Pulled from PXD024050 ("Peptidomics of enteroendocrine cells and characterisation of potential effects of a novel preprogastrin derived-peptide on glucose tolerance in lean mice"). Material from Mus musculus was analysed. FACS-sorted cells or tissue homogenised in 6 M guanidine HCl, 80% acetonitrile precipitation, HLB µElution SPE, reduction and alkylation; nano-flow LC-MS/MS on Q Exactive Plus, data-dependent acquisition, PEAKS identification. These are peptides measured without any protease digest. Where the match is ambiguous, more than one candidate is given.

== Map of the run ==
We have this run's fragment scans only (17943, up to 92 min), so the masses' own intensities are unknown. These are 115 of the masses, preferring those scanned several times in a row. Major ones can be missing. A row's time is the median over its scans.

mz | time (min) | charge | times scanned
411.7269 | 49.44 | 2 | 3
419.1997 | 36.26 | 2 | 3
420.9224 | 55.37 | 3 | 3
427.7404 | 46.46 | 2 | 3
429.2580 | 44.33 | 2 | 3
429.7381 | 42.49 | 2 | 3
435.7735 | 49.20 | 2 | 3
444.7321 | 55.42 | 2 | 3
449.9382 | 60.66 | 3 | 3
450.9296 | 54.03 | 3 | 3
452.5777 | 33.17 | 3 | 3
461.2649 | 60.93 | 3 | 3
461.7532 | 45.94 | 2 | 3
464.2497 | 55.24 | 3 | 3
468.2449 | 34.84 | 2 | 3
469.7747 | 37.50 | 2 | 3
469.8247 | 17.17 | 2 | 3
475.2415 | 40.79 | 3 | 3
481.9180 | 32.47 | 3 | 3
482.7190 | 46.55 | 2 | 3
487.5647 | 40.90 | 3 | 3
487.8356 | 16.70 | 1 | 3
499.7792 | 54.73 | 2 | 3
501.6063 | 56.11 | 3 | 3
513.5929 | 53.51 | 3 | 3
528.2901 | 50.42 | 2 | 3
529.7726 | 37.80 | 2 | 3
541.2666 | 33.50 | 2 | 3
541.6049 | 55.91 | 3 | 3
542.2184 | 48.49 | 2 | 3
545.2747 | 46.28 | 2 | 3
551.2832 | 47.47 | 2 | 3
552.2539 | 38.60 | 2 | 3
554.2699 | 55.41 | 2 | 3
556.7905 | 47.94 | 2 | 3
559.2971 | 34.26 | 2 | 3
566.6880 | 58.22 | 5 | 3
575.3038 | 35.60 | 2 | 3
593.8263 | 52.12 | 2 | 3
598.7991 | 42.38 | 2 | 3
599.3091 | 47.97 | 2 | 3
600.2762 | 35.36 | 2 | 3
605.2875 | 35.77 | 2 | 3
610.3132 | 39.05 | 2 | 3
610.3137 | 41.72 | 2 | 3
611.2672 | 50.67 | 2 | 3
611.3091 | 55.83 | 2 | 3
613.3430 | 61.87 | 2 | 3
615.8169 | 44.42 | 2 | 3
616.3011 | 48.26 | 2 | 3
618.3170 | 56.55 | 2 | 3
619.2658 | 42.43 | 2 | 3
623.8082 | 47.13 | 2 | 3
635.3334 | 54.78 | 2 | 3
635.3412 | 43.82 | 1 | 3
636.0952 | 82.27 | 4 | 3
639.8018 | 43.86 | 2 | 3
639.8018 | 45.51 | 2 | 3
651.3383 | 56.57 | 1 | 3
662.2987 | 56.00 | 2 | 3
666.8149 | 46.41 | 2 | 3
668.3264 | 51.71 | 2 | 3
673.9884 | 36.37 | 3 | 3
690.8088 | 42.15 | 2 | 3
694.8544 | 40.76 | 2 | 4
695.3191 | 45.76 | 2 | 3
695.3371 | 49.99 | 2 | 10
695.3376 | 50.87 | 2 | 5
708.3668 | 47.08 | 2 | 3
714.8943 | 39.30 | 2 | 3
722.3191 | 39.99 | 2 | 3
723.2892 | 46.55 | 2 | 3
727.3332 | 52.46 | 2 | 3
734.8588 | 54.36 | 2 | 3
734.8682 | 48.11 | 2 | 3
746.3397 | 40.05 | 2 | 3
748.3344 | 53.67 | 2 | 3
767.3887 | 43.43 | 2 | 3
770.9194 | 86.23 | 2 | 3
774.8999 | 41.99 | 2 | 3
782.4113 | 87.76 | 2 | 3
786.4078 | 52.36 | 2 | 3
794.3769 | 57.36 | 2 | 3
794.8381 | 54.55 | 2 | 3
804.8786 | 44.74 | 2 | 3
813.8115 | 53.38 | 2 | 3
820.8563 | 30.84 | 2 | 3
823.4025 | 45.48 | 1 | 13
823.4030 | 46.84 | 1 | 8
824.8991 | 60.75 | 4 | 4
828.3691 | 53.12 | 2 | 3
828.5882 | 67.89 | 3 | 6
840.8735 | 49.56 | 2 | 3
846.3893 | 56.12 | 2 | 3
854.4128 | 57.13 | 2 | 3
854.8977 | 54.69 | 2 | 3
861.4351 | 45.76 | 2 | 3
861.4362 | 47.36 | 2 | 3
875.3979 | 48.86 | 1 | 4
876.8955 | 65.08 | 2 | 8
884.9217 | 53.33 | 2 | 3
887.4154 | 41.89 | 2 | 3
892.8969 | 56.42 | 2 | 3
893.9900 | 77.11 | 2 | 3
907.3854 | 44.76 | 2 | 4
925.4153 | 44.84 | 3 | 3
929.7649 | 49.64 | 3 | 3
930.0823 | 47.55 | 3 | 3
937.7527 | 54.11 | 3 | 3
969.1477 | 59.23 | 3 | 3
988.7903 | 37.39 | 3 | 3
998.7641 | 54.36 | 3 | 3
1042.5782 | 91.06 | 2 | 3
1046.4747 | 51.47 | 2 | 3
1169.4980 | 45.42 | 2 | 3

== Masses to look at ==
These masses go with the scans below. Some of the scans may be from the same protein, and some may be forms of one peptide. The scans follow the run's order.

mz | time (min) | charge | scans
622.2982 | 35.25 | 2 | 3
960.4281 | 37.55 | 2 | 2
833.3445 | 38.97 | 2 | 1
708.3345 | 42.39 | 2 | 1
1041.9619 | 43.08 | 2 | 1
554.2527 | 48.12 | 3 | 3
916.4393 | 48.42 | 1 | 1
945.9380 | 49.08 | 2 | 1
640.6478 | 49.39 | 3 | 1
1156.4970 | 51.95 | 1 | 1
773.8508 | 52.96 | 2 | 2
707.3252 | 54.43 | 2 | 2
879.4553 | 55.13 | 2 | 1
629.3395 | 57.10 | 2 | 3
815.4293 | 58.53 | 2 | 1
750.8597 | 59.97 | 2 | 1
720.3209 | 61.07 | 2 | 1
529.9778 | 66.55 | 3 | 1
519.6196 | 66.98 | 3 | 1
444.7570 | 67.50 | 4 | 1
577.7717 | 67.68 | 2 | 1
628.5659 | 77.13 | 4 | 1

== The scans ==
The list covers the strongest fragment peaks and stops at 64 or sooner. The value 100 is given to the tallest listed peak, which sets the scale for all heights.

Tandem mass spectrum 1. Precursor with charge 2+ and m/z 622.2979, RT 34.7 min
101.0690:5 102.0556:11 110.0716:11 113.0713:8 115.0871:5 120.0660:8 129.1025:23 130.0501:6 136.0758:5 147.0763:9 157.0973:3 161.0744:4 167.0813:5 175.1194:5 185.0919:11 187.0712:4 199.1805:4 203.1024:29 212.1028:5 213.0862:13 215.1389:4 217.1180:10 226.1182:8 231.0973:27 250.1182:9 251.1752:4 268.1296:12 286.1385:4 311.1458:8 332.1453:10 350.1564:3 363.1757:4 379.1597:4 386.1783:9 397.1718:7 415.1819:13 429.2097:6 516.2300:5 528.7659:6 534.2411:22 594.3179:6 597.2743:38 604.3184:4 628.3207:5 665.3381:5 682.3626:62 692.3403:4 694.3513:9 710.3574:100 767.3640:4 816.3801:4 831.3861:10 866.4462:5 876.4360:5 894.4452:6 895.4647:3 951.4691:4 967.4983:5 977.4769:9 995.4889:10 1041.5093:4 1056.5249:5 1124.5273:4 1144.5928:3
Hits: {"RDNPNLPSTET": "confident, 99%"}
From: Sulfotransferase (Sult6b2, B7ZWN4)
Identified fragments:
* 120.0660 = y1
* 350.1564 = y3
* 534.2411 = y5
* 386.1783 = b3
* 597.2743 = b5
* 710.3574 = b6
* 894.4452 = b8
* 995.4889 = b9
* 1124.5273 = b10
* 102.0556 = y1-H2O
* 231.0973 = y2-H2O
* 332.1453 = y3-H2O
* 516.2300 = y5-H2O
* 692.3403 = b6-H2O
* 876.4360 = b8-H2O
* 977.4769 = b9-H2O
* 682.3626 = a6
* 866.4462 = a8
* 967.4983 = a9
* 157.0973 = int PS-CO
* 167.0813 = int PS-H2O
* 185.0919 = int PS
* 212.1028 = int NP
* 268.1296 = int PST-H2O
* 286.1385 = int PST
* 415.1819 = int PSTE

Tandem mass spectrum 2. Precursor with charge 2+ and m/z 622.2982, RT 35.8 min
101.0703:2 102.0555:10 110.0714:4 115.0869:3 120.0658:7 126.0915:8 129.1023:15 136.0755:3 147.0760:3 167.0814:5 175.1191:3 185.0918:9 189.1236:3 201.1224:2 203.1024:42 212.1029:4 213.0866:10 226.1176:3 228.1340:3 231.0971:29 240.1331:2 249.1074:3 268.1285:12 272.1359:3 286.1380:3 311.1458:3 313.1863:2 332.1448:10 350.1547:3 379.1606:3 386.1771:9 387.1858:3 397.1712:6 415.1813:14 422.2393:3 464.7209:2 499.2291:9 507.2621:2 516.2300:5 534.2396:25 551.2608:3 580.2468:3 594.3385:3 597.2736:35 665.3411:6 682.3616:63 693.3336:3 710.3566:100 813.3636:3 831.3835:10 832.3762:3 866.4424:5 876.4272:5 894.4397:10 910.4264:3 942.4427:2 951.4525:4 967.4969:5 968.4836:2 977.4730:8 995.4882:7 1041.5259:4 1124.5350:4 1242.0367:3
Same precursor as scan 1. Recurring here: that scan's b5, b6, b8, b9, b10, y1, y3 and y5.
Hits: {"RDNPNLPSTET": "confident, 99%"}
From: Sulfotransferase (Sult6b2, B7ZWN4)
Identified fragments:
* 120.0658 = y1
* 249.1074 = y2
* 350.1547 = y3
* 534.2396 = y5
* 272.1359 = b2
* 386.1771 = b3
* 597.2736 = b5
* 710.3566 = b6
* 894.4397 = b8
* 995.4882 = b9
* 1124.5350 = b10
* 102.0555 = y1-H2O
* 231.0971 = y2-H2O
* 332.1448 = y3-H2O
* 516.2300 = y5-H2O
* 580.2468 = b5-NH3
* 693.3336 = b6-NH3
* 876.4272 = b8-H2O
* 977.4730 = b9-H2O
* 682.3616 = a6
* 866.4424 = a8
* 967.4969 = a9
* 167.0814 = int PS-H2O
* 185.0918 = int PS
* 212.1029 = int NP
* 228.1340 = int NL
* 268.1285 = int PST-H2O
* 286.1380 = int PST
* 415.1813 = int PSTE
* 422.2393 = int PNLP

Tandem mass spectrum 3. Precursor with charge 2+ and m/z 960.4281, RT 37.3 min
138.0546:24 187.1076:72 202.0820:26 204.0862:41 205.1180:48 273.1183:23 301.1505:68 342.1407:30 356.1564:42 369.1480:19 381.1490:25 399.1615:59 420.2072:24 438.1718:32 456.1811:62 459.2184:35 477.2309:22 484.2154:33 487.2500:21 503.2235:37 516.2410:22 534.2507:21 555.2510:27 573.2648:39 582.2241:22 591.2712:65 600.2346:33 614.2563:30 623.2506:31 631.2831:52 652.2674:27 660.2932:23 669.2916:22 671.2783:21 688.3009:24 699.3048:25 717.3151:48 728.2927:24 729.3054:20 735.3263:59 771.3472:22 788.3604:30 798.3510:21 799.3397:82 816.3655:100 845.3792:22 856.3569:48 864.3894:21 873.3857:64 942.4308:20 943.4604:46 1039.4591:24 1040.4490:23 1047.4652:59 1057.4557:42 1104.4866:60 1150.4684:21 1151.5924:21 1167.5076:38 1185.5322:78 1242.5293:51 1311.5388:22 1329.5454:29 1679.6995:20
Hits: {"FPSGNQGGAGPSQGSGGGTGGSV": "confident, 99%"}
From: Transitional endoplasmic reticulum ATPase (Vcp, Q01853)
Identified fragments:
* 205.1180 = y2
* 420.2072 = y5
* 477.2309 = y6
* 534.2507 = y7
* 591.2712 = y8
* 735.3263 = y10
* 1047.4652 = y13
* 1104.4866 = y14
* 503.2235 = b5
* 631.2831 = b6
* 688.3009 = b7
* 816.3655 = b9
* 873.3857 = b10
* 1057.4557 = b12
* 1185.5322 = b13
* 1242.5293 = b14
* 187.1076 = y2-H2O
* 301.1505 = y4-H2O
* 459.2184 = y6-H2O
* 516.2410 = y7-H2O
* 573.2648 = y8-H2O
* 660.2932 = y9-H2O
* 717.3151 = y10-H2O
* 845.3792 = y11-H2O
* 614.2563 = b6-NH3
* 671.2783 = b7-NH3
* 728.2927 = b8-NH3
* 798.3510 = b9-H2O
* 799.3397 = b9-NH3
* 856.3569 = b10-NH3
* 1039.4591 = b12-H2O
* 1040.4490 = b12-NH3
* 1167.5076 = b13-H2O
* 202.0820 = int GSG
* 273.1183 = int SQG
* 356.1564 = int PSGN
* 484.2154 = int PSGNQ

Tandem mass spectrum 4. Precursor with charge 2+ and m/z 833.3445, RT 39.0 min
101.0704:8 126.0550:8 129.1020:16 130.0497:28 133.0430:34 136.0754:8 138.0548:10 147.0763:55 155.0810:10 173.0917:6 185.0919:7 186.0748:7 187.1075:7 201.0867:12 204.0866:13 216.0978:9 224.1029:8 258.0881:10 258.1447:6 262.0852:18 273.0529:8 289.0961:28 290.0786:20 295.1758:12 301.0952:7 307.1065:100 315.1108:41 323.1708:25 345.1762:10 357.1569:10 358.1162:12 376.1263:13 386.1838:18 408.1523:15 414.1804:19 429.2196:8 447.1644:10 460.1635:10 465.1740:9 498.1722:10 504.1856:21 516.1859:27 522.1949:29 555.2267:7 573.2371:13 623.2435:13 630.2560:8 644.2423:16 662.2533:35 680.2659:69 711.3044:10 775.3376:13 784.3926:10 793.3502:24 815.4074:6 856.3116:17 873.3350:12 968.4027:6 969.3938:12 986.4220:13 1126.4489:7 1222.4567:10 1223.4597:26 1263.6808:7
Hits: {"GPC(cam)VSENEIGTGGTC(cam)Q": "confident, 99%"}
From: Protein transport protein Sec23A (Sec23a, Q01405)
Identified fragments:
* 147.0763 = y1
* 307.1065 = y2
* 408.1523 = y3
* 465.1740 = y4
* 522.1949 = y5
* 623.2435 = y6
* 680.2659 = y7
* 793.3502 = y8
* 155.0810 = b2
* 315.1108 = b3
* 414.1804 = b4
* 630.2560 = b6
* 873.3350 = b8
* 986.4220 = b9
* 130.0497 = y1-NH3
* 289.0961 = y2-H2O
* 290.0786 = y2-NH3
* 447.1644 = y4-H2O
* 504.1856 = y5-H2O
* 662.2533 = y7-H2O
* 775.3376 = y8-H2O
* 856.3116 = b8-NH3
* 968.4027 = b9-H2O
* 969.3938 = b9-NH3
* 386.1838 = a4
* 187.1075 = int VS
* 216.0978 = int GTG
* 258.0881 = int PC(cam)
* 262.0852 = int TC(cam)
* 357.1569 = int PC(cam)V
* 376.1263 = int GGTC(cam)
* 460.1635 = int SENE
* 101.0704 = immonium Q
* 133.0430 = immonium C(cam)

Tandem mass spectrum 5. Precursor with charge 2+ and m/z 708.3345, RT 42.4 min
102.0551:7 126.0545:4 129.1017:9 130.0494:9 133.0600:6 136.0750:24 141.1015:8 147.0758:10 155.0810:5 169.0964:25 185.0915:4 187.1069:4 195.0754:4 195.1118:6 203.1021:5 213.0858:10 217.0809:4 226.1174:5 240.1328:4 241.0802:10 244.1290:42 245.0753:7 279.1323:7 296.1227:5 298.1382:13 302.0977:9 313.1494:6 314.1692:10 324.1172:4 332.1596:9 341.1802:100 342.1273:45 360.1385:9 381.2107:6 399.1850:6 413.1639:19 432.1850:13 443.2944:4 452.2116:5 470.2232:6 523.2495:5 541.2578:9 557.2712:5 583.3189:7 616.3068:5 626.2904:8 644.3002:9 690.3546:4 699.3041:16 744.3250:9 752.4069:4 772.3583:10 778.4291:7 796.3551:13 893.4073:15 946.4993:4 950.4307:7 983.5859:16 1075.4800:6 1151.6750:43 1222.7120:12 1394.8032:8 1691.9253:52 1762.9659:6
Hits: {"PAYPAGSPGYNPPQ": "confident, 99%"}
From: Galectin-4 (Lgals4, Q8K419)
Identified fragments:
* 147.0758 = y1
* 244.1290 = y2
* 341.1802 = y3
* 772.3583 = y7
* 169.0964 = b2
* 332.1596 = b3
* 557.2712 = b6
* 644.3002 = b7
* 1075.4800 = b11
* 130.0494 = y1-NH3
* 226.1174 = y2-H2O
* 626.2904 = b7-H2O
* 141.1015 = a2
* 616.3068 = a7
* 313.1494 = int PAGS
* 432.1850 = int PGYN
* 136.0750 = immonium Y

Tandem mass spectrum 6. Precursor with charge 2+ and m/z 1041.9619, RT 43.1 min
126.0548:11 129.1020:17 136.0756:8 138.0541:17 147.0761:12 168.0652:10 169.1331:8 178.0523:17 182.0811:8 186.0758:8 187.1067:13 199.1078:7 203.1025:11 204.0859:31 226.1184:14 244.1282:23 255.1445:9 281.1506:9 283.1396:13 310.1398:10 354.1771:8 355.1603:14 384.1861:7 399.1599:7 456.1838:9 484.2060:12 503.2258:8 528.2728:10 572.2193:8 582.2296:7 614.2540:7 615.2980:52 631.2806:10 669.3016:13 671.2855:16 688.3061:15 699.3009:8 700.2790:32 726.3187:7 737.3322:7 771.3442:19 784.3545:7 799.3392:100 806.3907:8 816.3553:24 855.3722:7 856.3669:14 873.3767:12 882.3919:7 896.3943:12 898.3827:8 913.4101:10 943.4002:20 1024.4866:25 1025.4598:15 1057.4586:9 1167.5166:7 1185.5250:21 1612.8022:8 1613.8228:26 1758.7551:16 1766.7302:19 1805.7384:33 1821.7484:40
Relative to scan 3, the neutral mass is about 163.07 Da heavier. Recurring here: that scan's b5, b6, b7, b9, b10, b12 and b13. Shifted by that mass: scan 3's y10 to 898.3827 (y11 here).
Hits: {"FPSGNQGGAGPSQGSGGGTGGSVY": "probable, 90%"}
From: Transitional endoplasmic reticulum ATPase (Vcp, Q01853)
Identified fragments:
* 182.0811 = y1
* 281.1506 = y2
* 898.3827 = y11
* 503.2258 = b5
* 631.2806 = b6
* 688.3061 = b7
* 816.3553 = b9
* 873.3767 = b10
* 1057.4586 = b12
* 1185.5250 = b13
* 1821.7484 = y22-NH3
* 614.2540 = b6-NH3
* 671.2855 = b7-NH3
* 799.3392 = b9-NH3
* 855.3722 = b10-H2O
* 856.3669 = b10-NH3
* 1167.5166 = b13-H2O
* 226.1184 = int AGP
* 244.1282 = int GSV
* 283.1396 = int GAGP
* 136.0756 = immonium Y

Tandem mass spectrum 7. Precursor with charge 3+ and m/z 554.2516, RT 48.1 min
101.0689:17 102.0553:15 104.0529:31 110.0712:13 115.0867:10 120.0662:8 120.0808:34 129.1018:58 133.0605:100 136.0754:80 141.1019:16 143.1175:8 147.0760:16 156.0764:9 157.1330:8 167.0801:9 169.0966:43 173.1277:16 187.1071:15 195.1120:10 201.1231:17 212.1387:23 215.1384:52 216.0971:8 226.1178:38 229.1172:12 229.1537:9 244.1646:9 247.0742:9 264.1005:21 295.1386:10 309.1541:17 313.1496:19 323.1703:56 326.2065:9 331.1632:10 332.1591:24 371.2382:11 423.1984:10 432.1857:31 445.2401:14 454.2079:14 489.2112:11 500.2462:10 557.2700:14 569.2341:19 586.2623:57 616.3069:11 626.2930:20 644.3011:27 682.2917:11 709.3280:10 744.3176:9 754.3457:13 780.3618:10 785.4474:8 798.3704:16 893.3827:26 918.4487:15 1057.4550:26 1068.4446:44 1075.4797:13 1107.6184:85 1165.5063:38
Relative to scan 5, this peptide measures about 245.08 Da heavier. The peaks in common include scan 5's b2, b3, b6, b7 and b11. Moved by the same mass: that scan's y2 to 489.2112 (y4 here), y3 to 586.2623 (y5 here).
Hits: {"PAYPAGSPGYNPPQMN": "confident, 99%"}
From: Galectin-4 (Lgals4, Q8K419)
Identified fragments:
* 133.0605 = y1
* 264.1005 = y2
* 489.2112 = y4
* 586.2623 = y5
* 169.0966 = b2
* 332.1591 = b3
* 500.2462 = b5
* 557.2700 = b6
* 644.3011 = b7
* 798.3704 = b9
* 1075.4797 = b11
* 247.0742 = y2-NH3
* 569.2341 = y5-NH3
* 626.2930 = b7-H2O
* 780.3618 = b9-H2O
* 141.1019 = a2
* 616.3069 = a7
* 216.0971 = int AGS
* 226.1178 = int PAG
* 309.1541 = int NPP
* 313.1496 = int PAGS
* 323.1703 = int PPQ
* 432.1857 = int PGYN
* 454.2079 = int PPQM
* 101.0689 = immonium Q
* 104.0529 = immonium M
* 136.0754 = immonium Y

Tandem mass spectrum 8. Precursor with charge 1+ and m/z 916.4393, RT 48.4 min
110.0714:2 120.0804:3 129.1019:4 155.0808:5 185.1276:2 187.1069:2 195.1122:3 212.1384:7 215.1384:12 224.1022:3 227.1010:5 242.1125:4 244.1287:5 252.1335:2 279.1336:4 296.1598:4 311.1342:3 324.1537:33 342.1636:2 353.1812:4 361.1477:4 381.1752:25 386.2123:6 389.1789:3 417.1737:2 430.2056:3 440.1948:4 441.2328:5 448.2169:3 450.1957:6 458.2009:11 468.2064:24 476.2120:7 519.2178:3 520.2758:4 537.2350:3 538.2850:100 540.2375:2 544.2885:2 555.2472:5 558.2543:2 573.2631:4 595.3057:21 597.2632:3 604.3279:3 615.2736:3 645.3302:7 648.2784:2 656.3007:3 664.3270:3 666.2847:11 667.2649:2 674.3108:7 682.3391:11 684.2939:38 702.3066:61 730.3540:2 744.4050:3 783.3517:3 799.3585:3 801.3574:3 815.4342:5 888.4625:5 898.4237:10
Hits: {"SFSGPPEPV": "confident, 98%"}
From: Protein transport protein Sec23A (Sec23a, Q01405)
Identified fragments:
* 215.1384 = y2
* 441.2328 = y4
* 538.2850 = y5
* 595.3057 = y6
* 682.3391 = y7
* 476.2120 = b5
* 573.2631 = b6
* 702.3066 = b7
* 799.3585 = b8
* 520.2758 = y5-H2O
* 664.3270 = y7-H2O
* 361.1477 = b4-H2O
* 458.2009 = b5-H2O
* 684.2939 = b7-H2O
* 448.2169 = a5
* 674.3108 = a7
* 898.4237 = p-H2O
* 155.0808 = int GP
* 195.1122 = int PP
* 224.1022 = int SGP-H2O
* 227.1010 = int PE
* 242.1125 = int SGP
* 252.1335 = int GPP
* 324.1537 = int PPE
* 381.1752 = int GPPE
* 389.1789 = int FSGP
* 120.0804 = immonium F

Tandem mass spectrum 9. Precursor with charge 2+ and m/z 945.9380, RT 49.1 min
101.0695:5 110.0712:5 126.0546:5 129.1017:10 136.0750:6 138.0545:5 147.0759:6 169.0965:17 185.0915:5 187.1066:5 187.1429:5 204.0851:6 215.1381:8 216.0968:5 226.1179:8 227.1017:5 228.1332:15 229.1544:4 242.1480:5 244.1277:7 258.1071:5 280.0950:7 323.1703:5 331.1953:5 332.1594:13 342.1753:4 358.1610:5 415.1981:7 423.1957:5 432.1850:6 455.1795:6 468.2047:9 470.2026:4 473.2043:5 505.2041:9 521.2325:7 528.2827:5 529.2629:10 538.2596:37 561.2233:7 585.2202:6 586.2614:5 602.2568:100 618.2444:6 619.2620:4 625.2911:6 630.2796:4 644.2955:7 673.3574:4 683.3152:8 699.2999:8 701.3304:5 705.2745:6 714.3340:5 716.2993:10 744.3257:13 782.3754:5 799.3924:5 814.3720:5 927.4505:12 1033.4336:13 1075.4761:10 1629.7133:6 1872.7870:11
Hits: {"TIPAYPAGSPGYNPPQM(ox)N": "probable, 90%"}
From: Galectin-4 (Lgals4, Q8K419)
Identified fragments:
* 280.0950 = y2
* 505.2041 = y4
* 602.2568 = y5
* 716.2993 = y6
* 1033.4336 = y9
* 215.1381 = b2
* 216.0968 = y2-CH4SO
* 538.2596 = y5-CH4SO
* 528.2827 = b5-H2O
* 187.1429 = a2
* 226.1179 = int PAG
* 323.1703 = int PPQ
* 332.1594 = int PAY
* 432.1850 = int PGYN
* 470.2026 = int PPQM(ox)
* 101.0695 = immonium Q
* 136.0750 = immonium Y

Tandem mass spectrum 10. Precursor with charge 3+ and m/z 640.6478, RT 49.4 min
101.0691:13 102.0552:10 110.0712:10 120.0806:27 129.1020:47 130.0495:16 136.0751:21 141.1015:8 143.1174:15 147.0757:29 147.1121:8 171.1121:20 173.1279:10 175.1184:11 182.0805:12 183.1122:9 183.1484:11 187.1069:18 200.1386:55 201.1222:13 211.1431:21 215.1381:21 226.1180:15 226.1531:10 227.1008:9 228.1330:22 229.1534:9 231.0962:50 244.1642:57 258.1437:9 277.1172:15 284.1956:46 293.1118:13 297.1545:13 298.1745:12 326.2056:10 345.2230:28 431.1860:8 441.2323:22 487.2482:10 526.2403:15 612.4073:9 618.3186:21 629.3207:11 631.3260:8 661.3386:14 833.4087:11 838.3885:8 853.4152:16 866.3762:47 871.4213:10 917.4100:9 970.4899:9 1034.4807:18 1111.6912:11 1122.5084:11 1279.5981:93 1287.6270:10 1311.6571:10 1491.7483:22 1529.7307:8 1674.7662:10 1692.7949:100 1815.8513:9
Hits: {"NIYRNPQNSSQSADGLR": "confident, 99%"}
From: Splicing factor U2AF 35 kDa subunit (U2af1, Q9D883)
Identified fragments:
* 175.1184 = y1
* 345.2230 = y3
* 618.3186 = y6
* 833.4087 = y8
* 1034.4807 = y10
* 1529.7307 = y14
* 1692.7949 = y15
* 228.1330 = b2
* 661.3386 = b5
* 838.3885 = y15-NH3++
* 200.1386 = a2
* 101.0691 = immonium Q
* 136.0751 = immonium Y

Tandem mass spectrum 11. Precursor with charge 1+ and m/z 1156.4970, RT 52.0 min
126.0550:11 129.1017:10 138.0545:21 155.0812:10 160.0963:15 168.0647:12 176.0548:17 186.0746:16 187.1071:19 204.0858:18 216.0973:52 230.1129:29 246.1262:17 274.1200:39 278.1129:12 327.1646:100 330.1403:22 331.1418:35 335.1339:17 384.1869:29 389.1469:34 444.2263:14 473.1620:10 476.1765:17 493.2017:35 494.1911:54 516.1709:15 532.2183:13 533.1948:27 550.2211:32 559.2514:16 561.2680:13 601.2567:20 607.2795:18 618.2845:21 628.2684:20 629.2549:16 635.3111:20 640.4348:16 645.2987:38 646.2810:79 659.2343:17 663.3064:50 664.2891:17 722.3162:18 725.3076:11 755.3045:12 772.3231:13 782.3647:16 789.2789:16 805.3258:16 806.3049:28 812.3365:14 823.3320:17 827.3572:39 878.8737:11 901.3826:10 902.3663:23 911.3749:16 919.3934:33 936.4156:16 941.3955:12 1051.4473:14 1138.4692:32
Hits: {"NTNYGIC(cam)LDS": "confident, 99%"}
From: Colipase (Clps, Q9CQC2)
Identified fragments:
* 494.1911 = y4
* 607.2795 = y5
* 664.2891 = y6
* 827.3572 = y7
* 941.3955 = y8
* 216.0973 = b2
* 330.1403 = b3
* 493.2017 = b4
* 550.2211 = b5
* 663.3064 = b6
* 823.3320 = b7
* 936.4156 = b8
* 1051.4473 = b9
* 476.1765 = y4-H2O
* 532.2183 = b5-H2O
* 533.1948 = b5-NH3
* 645.2987 = b6-H2O
* 646.2810 = b6-NH3
* 805.3258 = b7-H2O
* 806.3049 = b7-NH3
* 919.3934 = b8-NH3
* 635.3111 = a6
* 1138.4692 = p-H2O
* 246.1262 = int IC(cam)-CO
* 274.1200 = int IC(cam)
* 278.1129 = int NY
* 331.1418 = int GIC(cam)
* 335.1339 = int NYG
* 389.1469 = int C(cam)LD
* 444.2263 = int GIC(cam)L

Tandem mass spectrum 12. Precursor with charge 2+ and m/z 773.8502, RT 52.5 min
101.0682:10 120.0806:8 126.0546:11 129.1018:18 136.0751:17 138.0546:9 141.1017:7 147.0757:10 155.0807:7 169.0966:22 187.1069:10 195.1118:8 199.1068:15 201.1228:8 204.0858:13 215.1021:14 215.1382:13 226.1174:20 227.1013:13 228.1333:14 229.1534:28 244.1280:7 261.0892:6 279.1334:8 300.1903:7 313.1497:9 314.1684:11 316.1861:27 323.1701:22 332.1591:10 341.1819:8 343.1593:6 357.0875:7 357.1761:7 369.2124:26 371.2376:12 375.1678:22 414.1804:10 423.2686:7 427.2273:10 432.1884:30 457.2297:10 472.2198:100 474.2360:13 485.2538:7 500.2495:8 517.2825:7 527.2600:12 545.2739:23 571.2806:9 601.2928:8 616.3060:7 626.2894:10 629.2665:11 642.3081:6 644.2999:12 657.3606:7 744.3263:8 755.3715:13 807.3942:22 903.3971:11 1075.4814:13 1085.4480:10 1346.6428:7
Compared with scan 7, this peptide measures about 114.05 Da lighter. Shared peaks include that scan's b2, b3, b5, b7 and b11. Moved by the same mass: scan 7's y4 to 375.1678 (y3 here), y5 to 472.2198 (y4 here).
Hits: {"PAYPAGSPGYNPPQM": "probable, 90%"}
From: Galectin-4 (Lgals4, Q8K419)
Identified fragments:
* 375.1678 = y3
* 472.2198 = y4
* 903.3971 = y8
* 169.0966 = b2
* 332.1591 = b3
* 500.2495 = b5
* 644.2999 = b7
* 1075.4814 = b11
* 261.0892 = y2-NH3
* 626.2894 = b7-H2O
* 141.1017 = a2
* 616.3060 = a7
* 226.1174 = int PAG
* 313.1497 = int PAGS
* 323.1701 = int PPQ
* 432.1884 = int PGYN
* 136.0751 = immonium Y

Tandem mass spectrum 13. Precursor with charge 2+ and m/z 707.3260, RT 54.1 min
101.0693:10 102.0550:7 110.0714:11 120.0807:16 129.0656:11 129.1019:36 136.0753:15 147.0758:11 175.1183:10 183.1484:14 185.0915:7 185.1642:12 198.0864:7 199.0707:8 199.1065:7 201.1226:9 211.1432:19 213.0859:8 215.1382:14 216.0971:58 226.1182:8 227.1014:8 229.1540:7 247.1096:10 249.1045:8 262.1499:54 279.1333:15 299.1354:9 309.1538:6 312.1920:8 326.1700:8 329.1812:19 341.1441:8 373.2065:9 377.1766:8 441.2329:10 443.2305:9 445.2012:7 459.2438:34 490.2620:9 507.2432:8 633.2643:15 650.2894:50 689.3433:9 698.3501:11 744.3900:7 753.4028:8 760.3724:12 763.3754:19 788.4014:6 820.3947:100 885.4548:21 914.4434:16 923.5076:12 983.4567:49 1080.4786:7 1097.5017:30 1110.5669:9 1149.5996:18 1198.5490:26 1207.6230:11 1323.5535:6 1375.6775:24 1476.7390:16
Hits: {"TNTNYGIC(cam)LDSR": "confident, 99%"}
From: Colipase (Clps, Q9CQC2)
Identified fragments:
* 175.1183 = y1
* 262.1499 = y2
* 377.1766 = y3
* 490.2620 = y4
* 650.2894 = y5
* 763.3754 = y6
* 820.3947 = y7
* 983.4567 = y8
* 1097.5017 = y9
* 1198.5490 = y10
* 216.0971 = b2
* 1080.4786 = y9-NH3
* 198.0864 = b2-H2O
* 199.0707 = b2-NH3
* 299.1354 = b3-H2O
* 633.2643 = b6-H2O
* 136.0753 = immonium Y

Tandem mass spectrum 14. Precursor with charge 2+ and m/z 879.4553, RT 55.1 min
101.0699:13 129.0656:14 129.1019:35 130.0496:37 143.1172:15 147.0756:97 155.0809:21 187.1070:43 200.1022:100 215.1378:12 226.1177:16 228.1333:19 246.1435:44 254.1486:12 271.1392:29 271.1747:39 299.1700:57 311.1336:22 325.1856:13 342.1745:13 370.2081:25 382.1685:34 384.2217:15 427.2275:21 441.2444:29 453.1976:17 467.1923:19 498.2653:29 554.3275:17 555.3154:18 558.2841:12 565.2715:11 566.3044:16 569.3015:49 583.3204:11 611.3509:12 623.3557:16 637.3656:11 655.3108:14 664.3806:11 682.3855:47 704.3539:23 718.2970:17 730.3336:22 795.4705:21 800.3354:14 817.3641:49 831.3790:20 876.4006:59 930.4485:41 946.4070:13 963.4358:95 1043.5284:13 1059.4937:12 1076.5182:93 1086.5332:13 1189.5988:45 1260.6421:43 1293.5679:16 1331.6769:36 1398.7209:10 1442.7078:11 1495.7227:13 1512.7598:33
Hits: {"GAAVQAAILSGDKSENVQ": "confident, 99%"}
From: Heat shock cognate 71 kDa protein (Hspa8, P63017)
Identified fragments:
* 147.0756 = y1
* 246.1435 = y2
* 704.3539 = y6
* 876.4006 = y8
* 963.4358 = y9
* 1076.5182 = y10
* 1189.5988 = y11
* 1260.6421 = y12
* 1331.6769 = y13
* 129.0656 = b2
* 200.1022 = b3
* 299.1700 = b4
* 427.2275 = b5
* 498.2653 = b6
* 569.3015 = b7
* 682.3855 = b8
* 795.4705 = b9
* 1398.7209 = b15
* 1512.7598 = b16
* 130.0496 = y1-NH3
* 228.1333 = y2-H2O
* 342.1745 = y3-H2O
* 946.4070 = y9-NH3
* 1059.4937 = y10-NH3
* 1442.7078 = y14-NH3
* 664.3806 = b8-H2O
* 1495.7227 = b16-NH3
* 101.0699 = a2
* 271.1747 = a4
* 271.1392 = int QAA
* 370.2081 = int AAVQ
* 384.2217 = int QAAI

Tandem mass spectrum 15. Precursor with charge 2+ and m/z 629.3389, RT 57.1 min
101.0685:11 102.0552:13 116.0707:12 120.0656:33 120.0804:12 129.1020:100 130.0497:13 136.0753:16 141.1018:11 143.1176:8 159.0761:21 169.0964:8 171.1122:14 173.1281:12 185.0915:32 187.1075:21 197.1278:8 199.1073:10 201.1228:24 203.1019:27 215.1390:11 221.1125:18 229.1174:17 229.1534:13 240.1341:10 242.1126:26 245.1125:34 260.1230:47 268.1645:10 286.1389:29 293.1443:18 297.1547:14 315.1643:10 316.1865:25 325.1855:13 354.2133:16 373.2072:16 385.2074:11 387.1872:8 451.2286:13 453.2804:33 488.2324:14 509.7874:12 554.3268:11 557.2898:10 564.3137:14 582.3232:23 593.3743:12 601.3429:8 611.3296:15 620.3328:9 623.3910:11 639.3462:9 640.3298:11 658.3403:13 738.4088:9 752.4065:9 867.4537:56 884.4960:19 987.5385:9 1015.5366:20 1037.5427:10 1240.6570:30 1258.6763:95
Hits: {"(ac)-SKGPAVGIDLGTT": "confident, 99%"}
From: Heat shock cognate 71 kDa protein (Hspa8, P63017)
Identified fragments:
* 120.0656 = y1
* 221.1125 = y2
* 130.0497 = b1
* 315.1643 = b3
* 582.3232 = b6
* 639.3462 = b7
* 867.4537 = b9
* 203.1019 = y2-H2O
* 260.1230 = y3-H2O
* 373.2072 = y4-H2O
* 488.2324 = y5-H2O
* 658.3403 = y7-H2O
* 240.1341 = b2-H2O
* 297.1547 = b3-H2O
* 564.3137 = b6-H2O
* 102.0552 = a1
* 554.3268 = a6
* 620.3328 = p-H2O++
* 268.1645 = int PAV
* 286.1389 = int GID
* 325.1855 = int GPAV
* 354.2133 = int KGPA
* 385.2074 = int VGID
* 387.1872 = int DLGT

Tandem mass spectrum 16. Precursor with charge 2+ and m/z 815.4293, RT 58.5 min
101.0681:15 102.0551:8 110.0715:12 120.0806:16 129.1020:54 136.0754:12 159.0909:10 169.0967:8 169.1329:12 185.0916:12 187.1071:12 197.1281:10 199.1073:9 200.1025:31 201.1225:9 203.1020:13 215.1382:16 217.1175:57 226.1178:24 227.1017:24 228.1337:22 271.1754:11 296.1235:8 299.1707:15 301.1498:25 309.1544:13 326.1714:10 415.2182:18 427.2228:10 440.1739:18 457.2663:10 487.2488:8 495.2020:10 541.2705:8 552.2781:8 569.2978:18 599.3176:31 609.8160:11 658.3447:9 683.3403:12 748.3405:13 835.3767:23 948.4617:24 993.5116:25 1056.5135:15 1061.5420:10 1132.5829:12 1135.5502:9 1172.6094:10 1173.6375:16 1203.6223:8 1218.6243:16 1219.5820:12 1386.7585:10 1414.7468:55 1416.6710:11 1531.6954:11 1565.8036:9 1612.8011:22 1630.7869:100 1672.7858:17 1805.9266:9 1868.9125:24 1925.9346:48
Against scan 14, the neutral mass is about 128.05 Da lighter. Shared peaks include that scan's b3, b4, b5 and b7. Moved by the same mass: that scan's y8 to 748.3405 (y7 here), y9 to 835.3767 (y8 here), y10 to 948.4617 (y9 here), y11 to 1061.5420 (y10 here), y12 to 1132.5829 (y11 here).
Hits: {"GAAVQAAILSGDKSENV": "probable, 90%"}
From: Heat shock cognate 71 kDa protein (Hspa8, P63017)
Identified fragments:
* 748.3405 = y7
* 835.3767 = y8
* 948.4617 = y9
* 1061.5420 = y10
* 1132.5829 = y11
* 1203.6223 = y12
* 200.1025 = b3
* 299.1707 = b4
* 427.2228 = b5
* 569.2978 = b7
* 552.2781 = b7-NH3
* 271.1754 = a4
* 102.0551 = immonium E

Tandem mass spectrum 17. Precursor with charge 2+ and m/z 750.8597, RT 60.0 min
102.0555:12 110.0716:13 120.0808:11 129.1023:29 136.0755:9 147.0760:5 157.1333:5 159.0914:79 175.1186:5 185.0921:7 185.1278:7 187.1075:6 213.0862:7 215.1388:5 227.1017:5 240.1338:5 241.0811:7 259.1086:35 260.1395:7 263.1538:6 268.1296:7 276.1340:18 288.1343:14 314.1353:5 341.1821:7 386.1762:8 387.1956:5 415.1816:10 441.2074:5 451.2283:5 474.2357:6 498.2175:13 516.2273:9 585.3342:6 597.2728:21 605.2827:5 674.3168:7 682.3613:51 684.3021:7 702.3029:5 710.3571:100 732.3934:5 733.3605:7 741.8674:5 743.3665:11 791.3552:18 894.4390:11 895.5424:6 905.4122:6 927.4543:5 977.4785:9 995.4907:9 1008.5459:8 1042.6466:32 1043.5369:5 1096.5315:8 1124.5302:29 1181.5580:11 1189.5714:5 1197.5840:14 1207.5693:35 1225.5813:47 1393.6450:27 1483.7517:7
Compared with scan 2, the neutral mass is about 257.12 Da heavier. The peaks in common include that scan's b3, b5, b6, b8, b9 and b10. Moved by the same mass: scan 2's y5 to 791.3552 (y7 here).
Hits: {"RDNPNLPSTETWA": "confident, 99%"}
From: Sulfotransferase (Sult6b2, B7ZWN4)
Identified fragments:
* 276.1340 = y2
* 791.3552 = y7
* 386.1762 = b3
* 597.2728 = b5
* 710.3571 = b6
* 894.4390 = b8
* 995.4907 = b9
* 1124.5302 = b10
* 1225.5813 = b11
* 977.4785 = b9-H2O
* 1207.5693 = b11-H2O
* 1393.6450 = b12-H2O
* 682.3613 = a6
* 1096.5315 = a10
* 1197.5840 = a11
* 185.0921 = int PS
* 260.1395 = int TW-CO
* 288.1343 = int TW
* 415.1816 = int PSTE
* 516.2273 = int PSTET
* 702.3029 = int PSTETW
* 102.0555 = immonium E
* 159.0914 = immonium W

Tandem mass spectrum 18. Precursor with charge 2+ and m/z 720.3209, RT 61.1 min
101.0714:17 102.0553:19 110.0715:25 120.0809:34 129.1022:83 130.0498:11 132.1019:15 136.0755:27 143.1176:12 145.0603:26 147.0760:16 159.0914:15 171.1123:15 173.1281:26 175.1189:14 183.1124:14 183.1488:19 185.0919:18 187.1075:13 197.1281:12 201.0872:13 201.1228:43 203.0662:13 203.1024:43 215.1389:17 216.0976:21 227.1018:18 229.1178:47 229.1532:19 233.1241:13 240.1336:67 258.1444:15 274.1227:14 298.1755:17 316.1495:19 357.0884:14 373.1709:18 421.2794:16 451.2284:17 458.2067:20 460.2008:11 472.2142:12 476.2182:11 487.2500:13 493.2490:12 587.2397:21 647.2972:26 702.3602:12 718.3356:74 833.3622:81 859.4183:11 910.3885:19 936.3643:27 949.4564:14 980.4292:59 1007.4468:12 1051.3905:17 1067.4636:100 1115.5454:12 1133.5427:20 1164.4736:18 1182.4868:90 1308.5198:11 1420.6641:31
Hits: {"GSLDSFDAREDDI": "confident, 99%"}
From: Sulfotransferase (Sult6b2, B7ZWN4)
Identified fragments:
* 132.1019 = y1
* 647.2972 = y5
* 718.3356 = y6
* 833.3622 = y7
* 980.4292 = y8
* 1067.4636 = y9
* 1182.4868 = y10
* 145.0603 = b2
* 258.1444 = b3
* 373.1709 = b4
* 460.2008 = b5
* 1308.5198 = b12
* 229.1178 = y2-H2O
* 1164.4736 = y10-H2O
* 240.1336 = b3-H2O
* 173.1281 = int SL-CO
* 183.1124 = int SL-H2O
* 201.1228 = int SL
* 203.0662 = int DS
* 316.1495 = int SLD
* 472.2142 = int DARE
* 102.0553 = immonium E
* 120.0809 = immonium F

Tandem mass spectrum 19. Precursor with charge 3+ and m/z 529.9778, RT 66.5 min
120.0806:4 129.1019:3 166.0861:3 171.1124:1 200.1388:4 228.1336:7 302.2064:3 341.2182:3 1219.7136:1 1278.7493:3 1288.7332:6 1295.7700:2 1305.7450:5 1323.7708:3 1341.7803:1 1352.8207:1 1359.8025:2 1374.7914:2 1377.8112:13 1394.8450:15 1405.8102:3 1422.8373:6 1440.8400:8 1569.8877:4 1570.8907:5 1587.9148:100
Hits: {"GRVIRGQRKGAGSVF": "possible, 60%", "anything else": "possible, 40%"}
From: Large ribosomal subunit protein uL2 (Rpl8, P62918), if the peptide is right
Identified fragments:
* 166.0861 = y1
* 1374.7914 = y13
* 1323.7708 = b13
* 1422.8373 = b14
* 1219.7136 = b12-NH3
* 1305.7450 = b13-H2O
* 1405.8102 = b14-NH3
* 1295.7700 = a13
* 1394.8450 = a14
* 1587.9148 = p
* 120.0806 = immonium F

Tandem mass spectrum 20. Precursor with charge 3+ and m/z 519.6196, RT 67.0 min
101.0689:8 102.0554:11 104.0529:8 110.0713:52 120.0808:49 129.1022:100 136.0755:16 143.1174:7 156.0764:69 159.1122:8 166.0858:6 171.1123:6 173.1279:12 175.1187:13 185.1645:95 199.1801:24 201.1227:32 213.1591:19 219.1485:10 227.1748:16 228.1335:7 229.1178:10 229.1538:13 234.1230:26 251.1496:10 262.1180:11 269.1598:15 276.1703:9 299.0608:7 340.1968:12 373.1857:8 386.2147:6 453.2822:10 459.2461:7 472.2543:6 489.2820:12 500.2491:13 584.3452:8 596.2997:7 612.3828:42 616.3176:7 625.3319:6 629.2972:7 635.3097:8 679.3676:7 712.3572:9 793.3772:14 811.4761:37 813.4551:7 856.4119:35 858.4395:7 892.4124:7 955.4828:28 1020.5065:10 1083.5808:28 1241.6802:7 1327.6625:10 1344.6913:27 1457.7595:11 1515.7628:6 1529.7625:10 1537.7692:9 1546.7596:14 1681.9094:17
Hits: {"VINFKVGSSGDIALH": "confident, 99%"}
From: Galectin-4 (Lgals4, Q8K419)
Identified fragments:
* 156.0764 = y1
* 269.1598 = y2
* 340.1968 = y3
* 453.2822 = y4
* 625.3319 = y6
* 712.3572 = y7
* 856.4119 = y9
* 955.4828 = y10
* 1083.5808 = y11
* 1344.6913 = y13
* 1457.7595 = y14
* 213.1591 = b2
* 251.1496 = y2-H2O
* 1327.6625 = y13-NH3
* 584.3452 = b5-H2O
* 185.1645 = a2
* 201.1227 = int DI-CO
* 228.1335 = int IN
* 229.1178 = int DI
* 234.1230 = int NF-CO
* 262.1180 = int NF
* 276.1703 = int FK
* 489.2820 = int NFKV
* 110.0713 = immonium H
* 120.0808 = immonium F

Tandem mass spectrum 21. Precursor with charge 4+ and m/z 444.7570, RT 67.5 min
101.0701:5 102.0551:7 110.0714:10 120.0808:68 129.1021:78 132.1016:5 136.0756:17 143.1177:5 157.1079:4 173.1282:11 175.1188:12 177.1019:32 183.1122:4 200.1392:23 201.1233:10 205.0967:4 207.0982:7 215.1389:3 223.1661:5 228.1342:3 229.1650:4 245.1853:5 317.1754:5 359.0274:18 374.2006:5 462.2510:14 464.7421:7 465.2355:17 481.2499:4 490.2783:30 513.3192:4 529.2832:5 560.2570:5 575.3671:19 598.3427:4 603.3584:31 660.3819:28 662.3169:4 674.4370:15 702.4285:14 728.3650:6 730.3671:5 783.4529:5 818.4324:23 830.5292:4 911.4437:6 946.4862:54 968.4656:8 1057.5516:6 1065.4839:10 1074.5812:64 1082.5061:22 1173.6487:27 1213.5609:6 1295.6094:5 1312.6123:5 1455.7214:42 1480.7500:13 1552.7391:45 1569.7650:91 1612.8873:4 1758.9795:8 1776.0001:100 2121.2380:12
Hits: {"RYIGIVKQAGLDRMR": "confident, 99%"}
From: Heterogeneous nuclear ribonucleoprotein F (Hnrnpf, Q9Z2X1)
Identified fragments:
* 175.1188 = y1
* 374.2006 = y6++
* 818.4324 = y7
* 946.4862 = y8
* 1074.5812 = y9
* 1173.6487 = y10
* 490.2783 = b4
* 603.3584 = b5
* 702.4285 = b6
* 830.5292 = b7
* 157.1079 = y1-H2O
* 560.2570 = y4-NH3
* 730.3671 = y6-NH3
* 464.7421 = y8-H2O++
* 465.2355 = y8-NH3++
* 1057.5516 = y9-NH3
* 529.2832 = y9-NH3++
* 575.3671 = a5
* 674.4370 = a6
* 1776.0001 = p
* 101.0701 = immonium Q
* 136.0756 = immonium Y

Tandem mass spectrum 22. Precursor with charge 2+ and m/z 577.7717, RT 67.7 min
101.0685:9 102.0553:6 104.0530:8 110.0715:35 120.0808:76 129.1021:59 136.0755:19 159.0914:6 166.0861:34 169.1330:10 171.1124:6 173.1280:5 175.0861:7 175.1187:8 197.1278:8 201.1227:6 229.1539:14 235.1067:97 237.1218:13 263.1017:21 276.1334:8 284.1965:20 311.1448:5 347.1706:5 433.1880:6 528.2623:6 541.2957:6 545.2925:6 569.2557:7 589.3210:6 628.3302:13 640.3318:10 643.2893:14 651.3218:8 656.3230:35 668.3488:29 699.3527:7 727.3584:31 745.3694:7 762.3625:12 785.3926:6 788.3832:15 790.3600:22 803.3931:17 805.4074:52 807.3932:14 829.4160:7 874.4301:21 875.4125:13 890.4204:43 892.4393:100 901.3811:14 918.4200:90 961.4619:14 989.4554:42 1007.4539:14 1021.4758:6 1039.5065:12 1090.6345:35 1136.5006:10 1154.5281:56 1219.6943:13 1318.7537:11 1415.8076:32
Hits: {"DFSHRFQAF": "confident, 99%"}
From: Galectin-4 (Lgals4, Q8K419)
Identified fragments:
* 166.0861 = y1
* 237.1218 = y2
* 668.3488 = y5
* 805.4074 = y6
* 892.4393 = y7
* 1039.5065 = y8
* 263.1017 = b2
* 643.2893 = b5
* 790.3600 = b6
* 918.4200 = b7
* 989.4554 = b8
* 347.1706 = y3-H2O
* 651.3218 = y5-NH3
* 788.3832 = y6-NH3
* 874.4301 = y7-H2O
* 875.4125 = y7-NH3
* 235.1067 = a2
* 762.3625 = a6
* 890.4204 = a7
* 961.4619 = a8
* 569.2557 = p-NH3++
* 1154.5281 = p
* 276.1334 = int FQ
* 528.2623 = int FSHR
* 110.0715 = immonium H
* 120.0808 = immonium F

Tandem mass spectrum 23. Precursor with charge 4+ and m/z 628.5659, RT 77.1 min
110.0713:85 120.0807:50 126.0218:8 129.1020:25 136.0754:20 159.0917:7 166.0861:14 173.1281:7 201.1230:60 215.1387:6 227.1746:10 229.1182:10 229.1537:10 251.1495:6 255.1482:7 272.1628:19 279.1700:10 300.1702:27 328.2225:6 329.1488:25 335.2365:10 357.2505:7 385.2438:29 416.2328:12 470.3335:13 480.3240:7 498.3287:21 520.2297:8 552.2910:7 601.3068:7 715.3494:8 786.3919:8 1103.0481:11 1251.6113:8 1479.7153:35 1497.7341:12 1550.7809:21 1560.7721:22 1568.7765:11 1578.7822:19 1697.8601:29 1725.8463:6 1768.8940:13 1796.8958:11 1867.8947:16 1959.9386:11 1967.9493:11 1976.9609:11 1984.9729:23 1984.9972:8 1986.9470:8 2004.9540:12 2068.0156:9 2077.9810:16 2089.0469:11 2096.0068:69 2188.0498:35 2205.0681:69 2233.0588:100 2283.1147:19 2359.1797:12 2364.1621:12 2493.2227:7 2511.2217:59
Hits: {"DLSIRC(cam)GMDRFKVFANGQHLF": "confident, 99%"}
From: Galectin-4 (Lgals4, Q8K419)
Identified fragments:
* 166.0861 = y1
* 279.1700 = y2
* 416.2328 = y3
* 601.3068 = y5
* 715.3494 = y6
* 786.3919 = y7
* 2283.1147 = y19
* 229.1182 = b2
* 1479.7153 = b12
* 1578.7822 = b13
* 1725.8463 = b14
* 1796.8958 = b15
* 1967.9493 = b17
* 2096.0068 = b18
* 2233.0588 = b19
* 1560.7721 = b13-H2O
* 2077.9810 = b18-H2O
* 201.1230 = a2
* 1550.7809 = a13
* 1697.8601 = a14
* 1768.8940 = a15
* 2068.0156 = a18
* 2205.0681 = a19
* 2511.2217 = p
* 251.1495 = int HL
* 110.0713 = immonium H
* 120.0807 = immonium F

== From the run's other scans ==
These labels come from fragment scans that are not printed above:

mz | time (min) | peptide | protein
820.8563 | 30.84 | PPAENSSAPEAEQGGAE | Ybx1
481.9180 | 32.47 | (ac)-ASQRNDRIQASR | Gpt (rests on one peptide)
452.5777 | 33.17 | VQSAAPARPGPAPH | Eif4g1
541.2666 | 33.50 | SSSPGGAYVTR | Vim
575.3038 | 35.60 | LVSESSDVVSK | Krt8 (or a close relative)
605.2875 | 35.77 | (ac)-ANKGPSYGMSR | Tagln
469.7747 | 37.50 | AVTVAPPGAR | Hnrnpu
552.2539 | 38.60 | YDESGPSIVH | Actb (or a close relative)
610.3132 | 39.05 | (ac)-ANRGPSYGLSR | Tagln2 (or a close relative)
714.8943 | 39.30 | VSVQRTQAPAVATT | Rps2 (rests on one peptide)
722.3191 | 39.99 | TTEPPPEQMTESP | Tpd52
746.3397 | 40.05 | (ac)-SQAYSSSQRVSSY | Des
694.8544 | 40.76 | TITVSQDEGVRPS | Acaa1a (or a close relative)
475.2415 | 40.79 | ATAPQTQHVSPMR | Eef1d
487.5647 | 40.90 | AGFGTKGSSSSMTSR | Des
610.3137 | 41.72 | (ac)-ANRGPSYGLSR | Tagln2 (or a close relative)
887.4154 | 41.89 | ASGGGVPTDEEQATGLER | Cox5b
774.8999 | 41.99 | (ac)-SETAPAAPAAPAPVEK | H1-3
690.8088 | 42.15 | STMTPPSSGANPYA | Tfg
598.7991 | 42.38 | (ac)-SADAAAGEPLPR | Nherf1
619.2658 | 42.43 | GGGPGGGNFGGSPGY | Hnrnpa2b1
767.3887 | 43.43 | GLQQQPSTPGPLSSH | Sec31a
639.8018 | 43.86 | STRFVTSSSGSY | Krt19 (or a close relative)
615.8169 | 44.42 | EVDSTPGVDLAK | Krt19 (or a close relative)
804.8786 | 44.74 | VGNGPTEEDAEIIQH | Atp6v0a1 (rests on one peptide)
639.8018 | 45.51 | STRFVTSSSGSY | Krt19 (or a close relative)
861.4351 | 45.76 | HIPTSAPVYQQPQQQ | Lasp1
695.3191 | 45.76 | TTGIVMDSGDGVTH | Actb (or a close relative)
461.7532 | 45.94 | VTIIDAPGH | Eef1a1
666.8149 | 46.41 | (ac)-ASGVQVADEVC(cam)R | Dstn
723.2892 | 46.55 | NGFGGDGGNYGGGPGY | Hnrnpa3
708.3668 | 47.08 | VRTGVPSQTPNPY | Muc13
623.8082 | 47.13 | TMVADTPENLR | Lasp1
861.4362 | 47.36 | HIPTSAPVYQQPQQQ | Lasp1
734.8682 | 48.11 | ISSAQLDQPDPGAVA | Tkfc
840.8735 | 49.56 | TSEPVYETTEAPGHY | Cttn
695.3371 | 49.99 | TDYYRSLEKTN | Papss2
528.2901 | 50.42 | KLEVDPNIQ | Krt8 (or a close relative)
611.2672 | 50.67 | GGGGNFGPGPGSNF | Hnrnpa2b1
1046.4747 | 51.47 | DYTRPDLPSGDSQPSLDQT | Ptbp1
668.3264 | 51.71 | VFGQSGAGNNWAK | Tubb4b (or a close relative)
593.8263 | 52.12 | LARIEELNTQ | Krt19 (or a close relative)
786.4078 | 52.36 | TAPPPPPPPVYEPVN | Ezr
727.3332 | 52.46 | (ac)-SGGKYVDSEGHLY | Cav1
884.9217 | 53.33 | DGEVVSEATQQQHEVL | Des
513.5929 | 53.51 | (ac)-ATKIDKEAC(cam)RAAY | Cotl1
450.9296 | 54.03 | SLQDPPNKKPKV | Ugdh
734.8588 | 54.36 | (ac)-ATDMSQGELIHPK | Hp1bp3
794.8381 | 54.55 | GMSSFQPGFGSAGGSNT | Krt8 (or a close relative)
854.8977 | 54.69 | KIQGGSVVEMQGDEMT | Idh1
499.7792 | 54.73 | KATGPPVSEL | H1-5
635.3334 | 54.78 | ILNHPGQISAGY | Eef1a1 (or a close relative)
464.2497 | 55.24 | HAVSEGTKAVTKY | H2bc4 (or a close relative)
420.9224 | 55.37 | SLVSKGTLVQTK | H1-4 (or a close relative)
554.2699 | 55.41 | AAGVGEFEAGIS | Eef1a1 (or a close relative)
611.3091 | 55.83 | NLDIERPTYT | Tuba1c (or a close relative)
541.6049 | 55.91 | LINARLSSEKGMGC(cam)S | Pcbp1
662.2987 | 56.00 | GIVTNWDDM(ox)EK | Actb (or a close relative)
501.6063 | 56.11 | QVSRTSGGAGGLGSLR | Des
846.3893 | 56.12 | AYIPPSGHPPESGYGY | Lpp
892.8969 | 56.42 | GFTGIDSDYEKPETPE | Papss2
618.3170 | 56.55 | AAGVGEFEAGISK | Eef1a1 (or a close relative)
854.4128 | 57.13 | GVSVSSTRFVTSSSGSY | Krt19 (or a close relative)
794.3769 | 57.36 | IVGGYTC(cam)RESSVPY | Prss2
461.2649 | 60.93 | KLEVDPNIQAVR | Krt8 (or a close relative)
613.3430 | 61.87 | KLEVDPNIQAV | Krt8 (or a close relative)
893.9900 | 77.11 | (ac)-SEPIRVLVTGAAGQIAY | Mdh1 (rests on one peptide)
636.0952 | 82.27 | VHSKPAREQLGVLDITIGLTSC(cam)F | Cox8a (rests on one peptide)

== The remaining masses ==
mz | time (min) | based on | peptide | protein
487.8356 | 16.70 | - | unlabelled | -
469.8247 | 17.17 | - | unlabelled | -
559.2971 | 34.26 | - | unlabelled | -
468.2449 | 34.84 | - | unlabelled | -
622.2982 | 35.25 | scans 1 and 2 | RDNPNLPSTET | Sult6b2
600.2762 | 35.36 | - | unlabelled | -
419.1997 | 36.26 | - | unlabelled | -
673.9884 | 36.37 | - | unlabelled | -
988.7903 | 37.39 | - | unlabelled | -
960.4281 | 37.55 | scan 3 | FPSGNQGGAGPSQGSGGGTGGSV | Vcp
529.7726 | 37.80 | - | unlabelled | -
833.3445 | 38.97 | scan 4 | GPC(cam)VSENEIGTGGTC(cam)Q | Sec23a
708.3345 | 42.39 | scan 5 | PAYPAGSPGYNPPQ | Lgals4
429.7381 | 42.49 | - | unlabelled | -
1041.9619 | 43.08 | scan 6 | FPSGNQGGAGPSQGSGGGTGGSVY | Vcp
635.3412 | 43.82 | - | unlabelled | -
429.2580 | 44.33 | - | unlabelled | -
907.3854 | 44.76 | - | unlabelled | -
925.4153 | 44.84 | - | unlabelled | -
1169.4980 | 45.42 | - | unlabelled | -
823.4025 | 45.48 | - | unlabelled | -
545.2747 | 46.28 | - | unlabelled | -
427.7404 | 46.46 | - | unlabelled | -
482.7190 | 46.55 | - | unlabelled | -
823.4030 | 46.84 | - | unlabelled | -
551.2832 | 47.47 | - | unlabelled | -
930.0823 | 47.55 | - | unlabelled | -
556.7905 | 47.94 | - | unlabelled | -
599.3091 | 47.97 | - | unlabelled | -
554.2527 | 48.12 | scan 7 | PAYPAGSPGYNPPQMN | Lgals4
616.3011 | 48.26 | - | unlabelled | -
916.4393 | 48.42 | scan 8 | SFSGPPEPV | Sec23a
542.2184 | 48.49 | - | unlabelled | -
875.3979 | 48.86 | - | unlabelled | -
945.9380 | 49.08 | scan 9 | TIPAYPAGSPGYNPPQM(ox)N | Lgals4
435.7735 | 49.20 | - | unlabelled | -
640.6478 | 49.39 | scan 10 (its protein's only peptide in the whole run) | NIYRNPQNSSQSADGLR | U2af1 (rests on one peptide)
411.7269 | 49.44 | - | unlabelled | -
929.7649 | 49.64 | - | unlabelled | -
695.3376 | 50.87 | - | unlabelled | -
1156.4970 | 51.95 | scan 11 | NTNYGIC(cam)LDS | Clps
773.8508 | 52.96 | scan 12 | PAYPAGSPGYNPPQM | Lgals4
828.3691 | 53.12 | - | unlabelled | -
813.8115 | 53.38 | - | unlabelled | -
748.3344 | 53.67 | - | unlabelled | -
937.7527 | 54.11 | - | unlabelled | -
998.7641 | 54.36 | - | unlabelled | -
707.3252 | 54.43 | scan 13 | TNTNYGIC(cam)LDSR | Clps
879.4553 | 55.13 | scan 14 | GAAVQAAILSGDKSENVQ | Hspa8
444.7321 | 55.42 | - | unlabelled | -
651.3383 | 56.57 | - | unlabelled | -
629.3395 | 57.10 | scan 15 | (ac)-SKGPAVGIDLGTT | Hspa8
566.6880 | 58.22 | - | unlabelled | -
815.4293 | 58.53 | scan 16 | GAAVQAAILSGDKSENV | Hspa8
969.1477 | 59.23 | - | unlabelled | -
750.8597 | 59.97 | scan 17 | RDNPNLPSTETWA | Sult6b2
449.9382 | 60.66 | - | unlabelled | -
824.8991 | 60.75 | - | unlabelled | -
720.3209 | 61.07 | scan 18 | GSLDSFDAREDDI | Sult6b2
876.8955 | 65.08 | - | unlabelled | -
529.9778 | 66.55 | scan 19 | GRVIRGQRKGAGSVF (uncertain) | Rpl8, if the peptide is right
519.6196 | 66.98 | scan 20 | VINFKVGSSGDIALH | Lgals4
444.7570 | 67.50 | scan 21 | RYIGIVKQAGLDRMR | Hnrnpf
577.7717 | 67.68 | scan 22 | DFSHRFQAF | Lgals4
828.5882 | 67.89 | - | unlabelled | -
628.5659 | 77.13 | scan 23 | DLSIRC(cam)GMDRFKVFANGQHLF | Lgals4
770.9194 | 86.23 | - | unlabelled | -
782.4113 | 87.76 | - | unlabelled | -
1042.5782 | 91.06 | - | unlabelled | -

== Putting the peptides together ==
- Scans 1, 2, 17 and 18: 3 peptides of Sulfotransferase (Sult6b2, B7ZWN4). These scans cover residues 28-40 and 130-142 of its 290 residues.
- Scans 3 and 6: 2 peptides of Transitional endoplasmic reticulum ATPase (Vcp, Q01853). These scans cover residues 773-796 of its 806 residues.
- Scans 4 and 8: 2 peptides of Protein transport protein Sec23A (Sec23a, Q01405). These scans cover residues 430-445 and 627-635 of its 765 residues.
- Scans 5, 7, 9, 12, 20, 22 and 23: 7 peptides of Galectin-4 (Lgals4, Q8K419). These scans cover residues 164-181, 226-240 and 278-307 of its 326 residues.
- Scans 11 and 13: 2 peptides of Colipase (Clps, Q9CQC2). These scans cover residues 98-109 of its 113 residues.
- Scans 14, 15 and 16: 3 peptides of Heat shock cognate 71 kDa protein (Hspa8, P63017). These scans cover residues 2-14 and 372-389 of its 646 residues.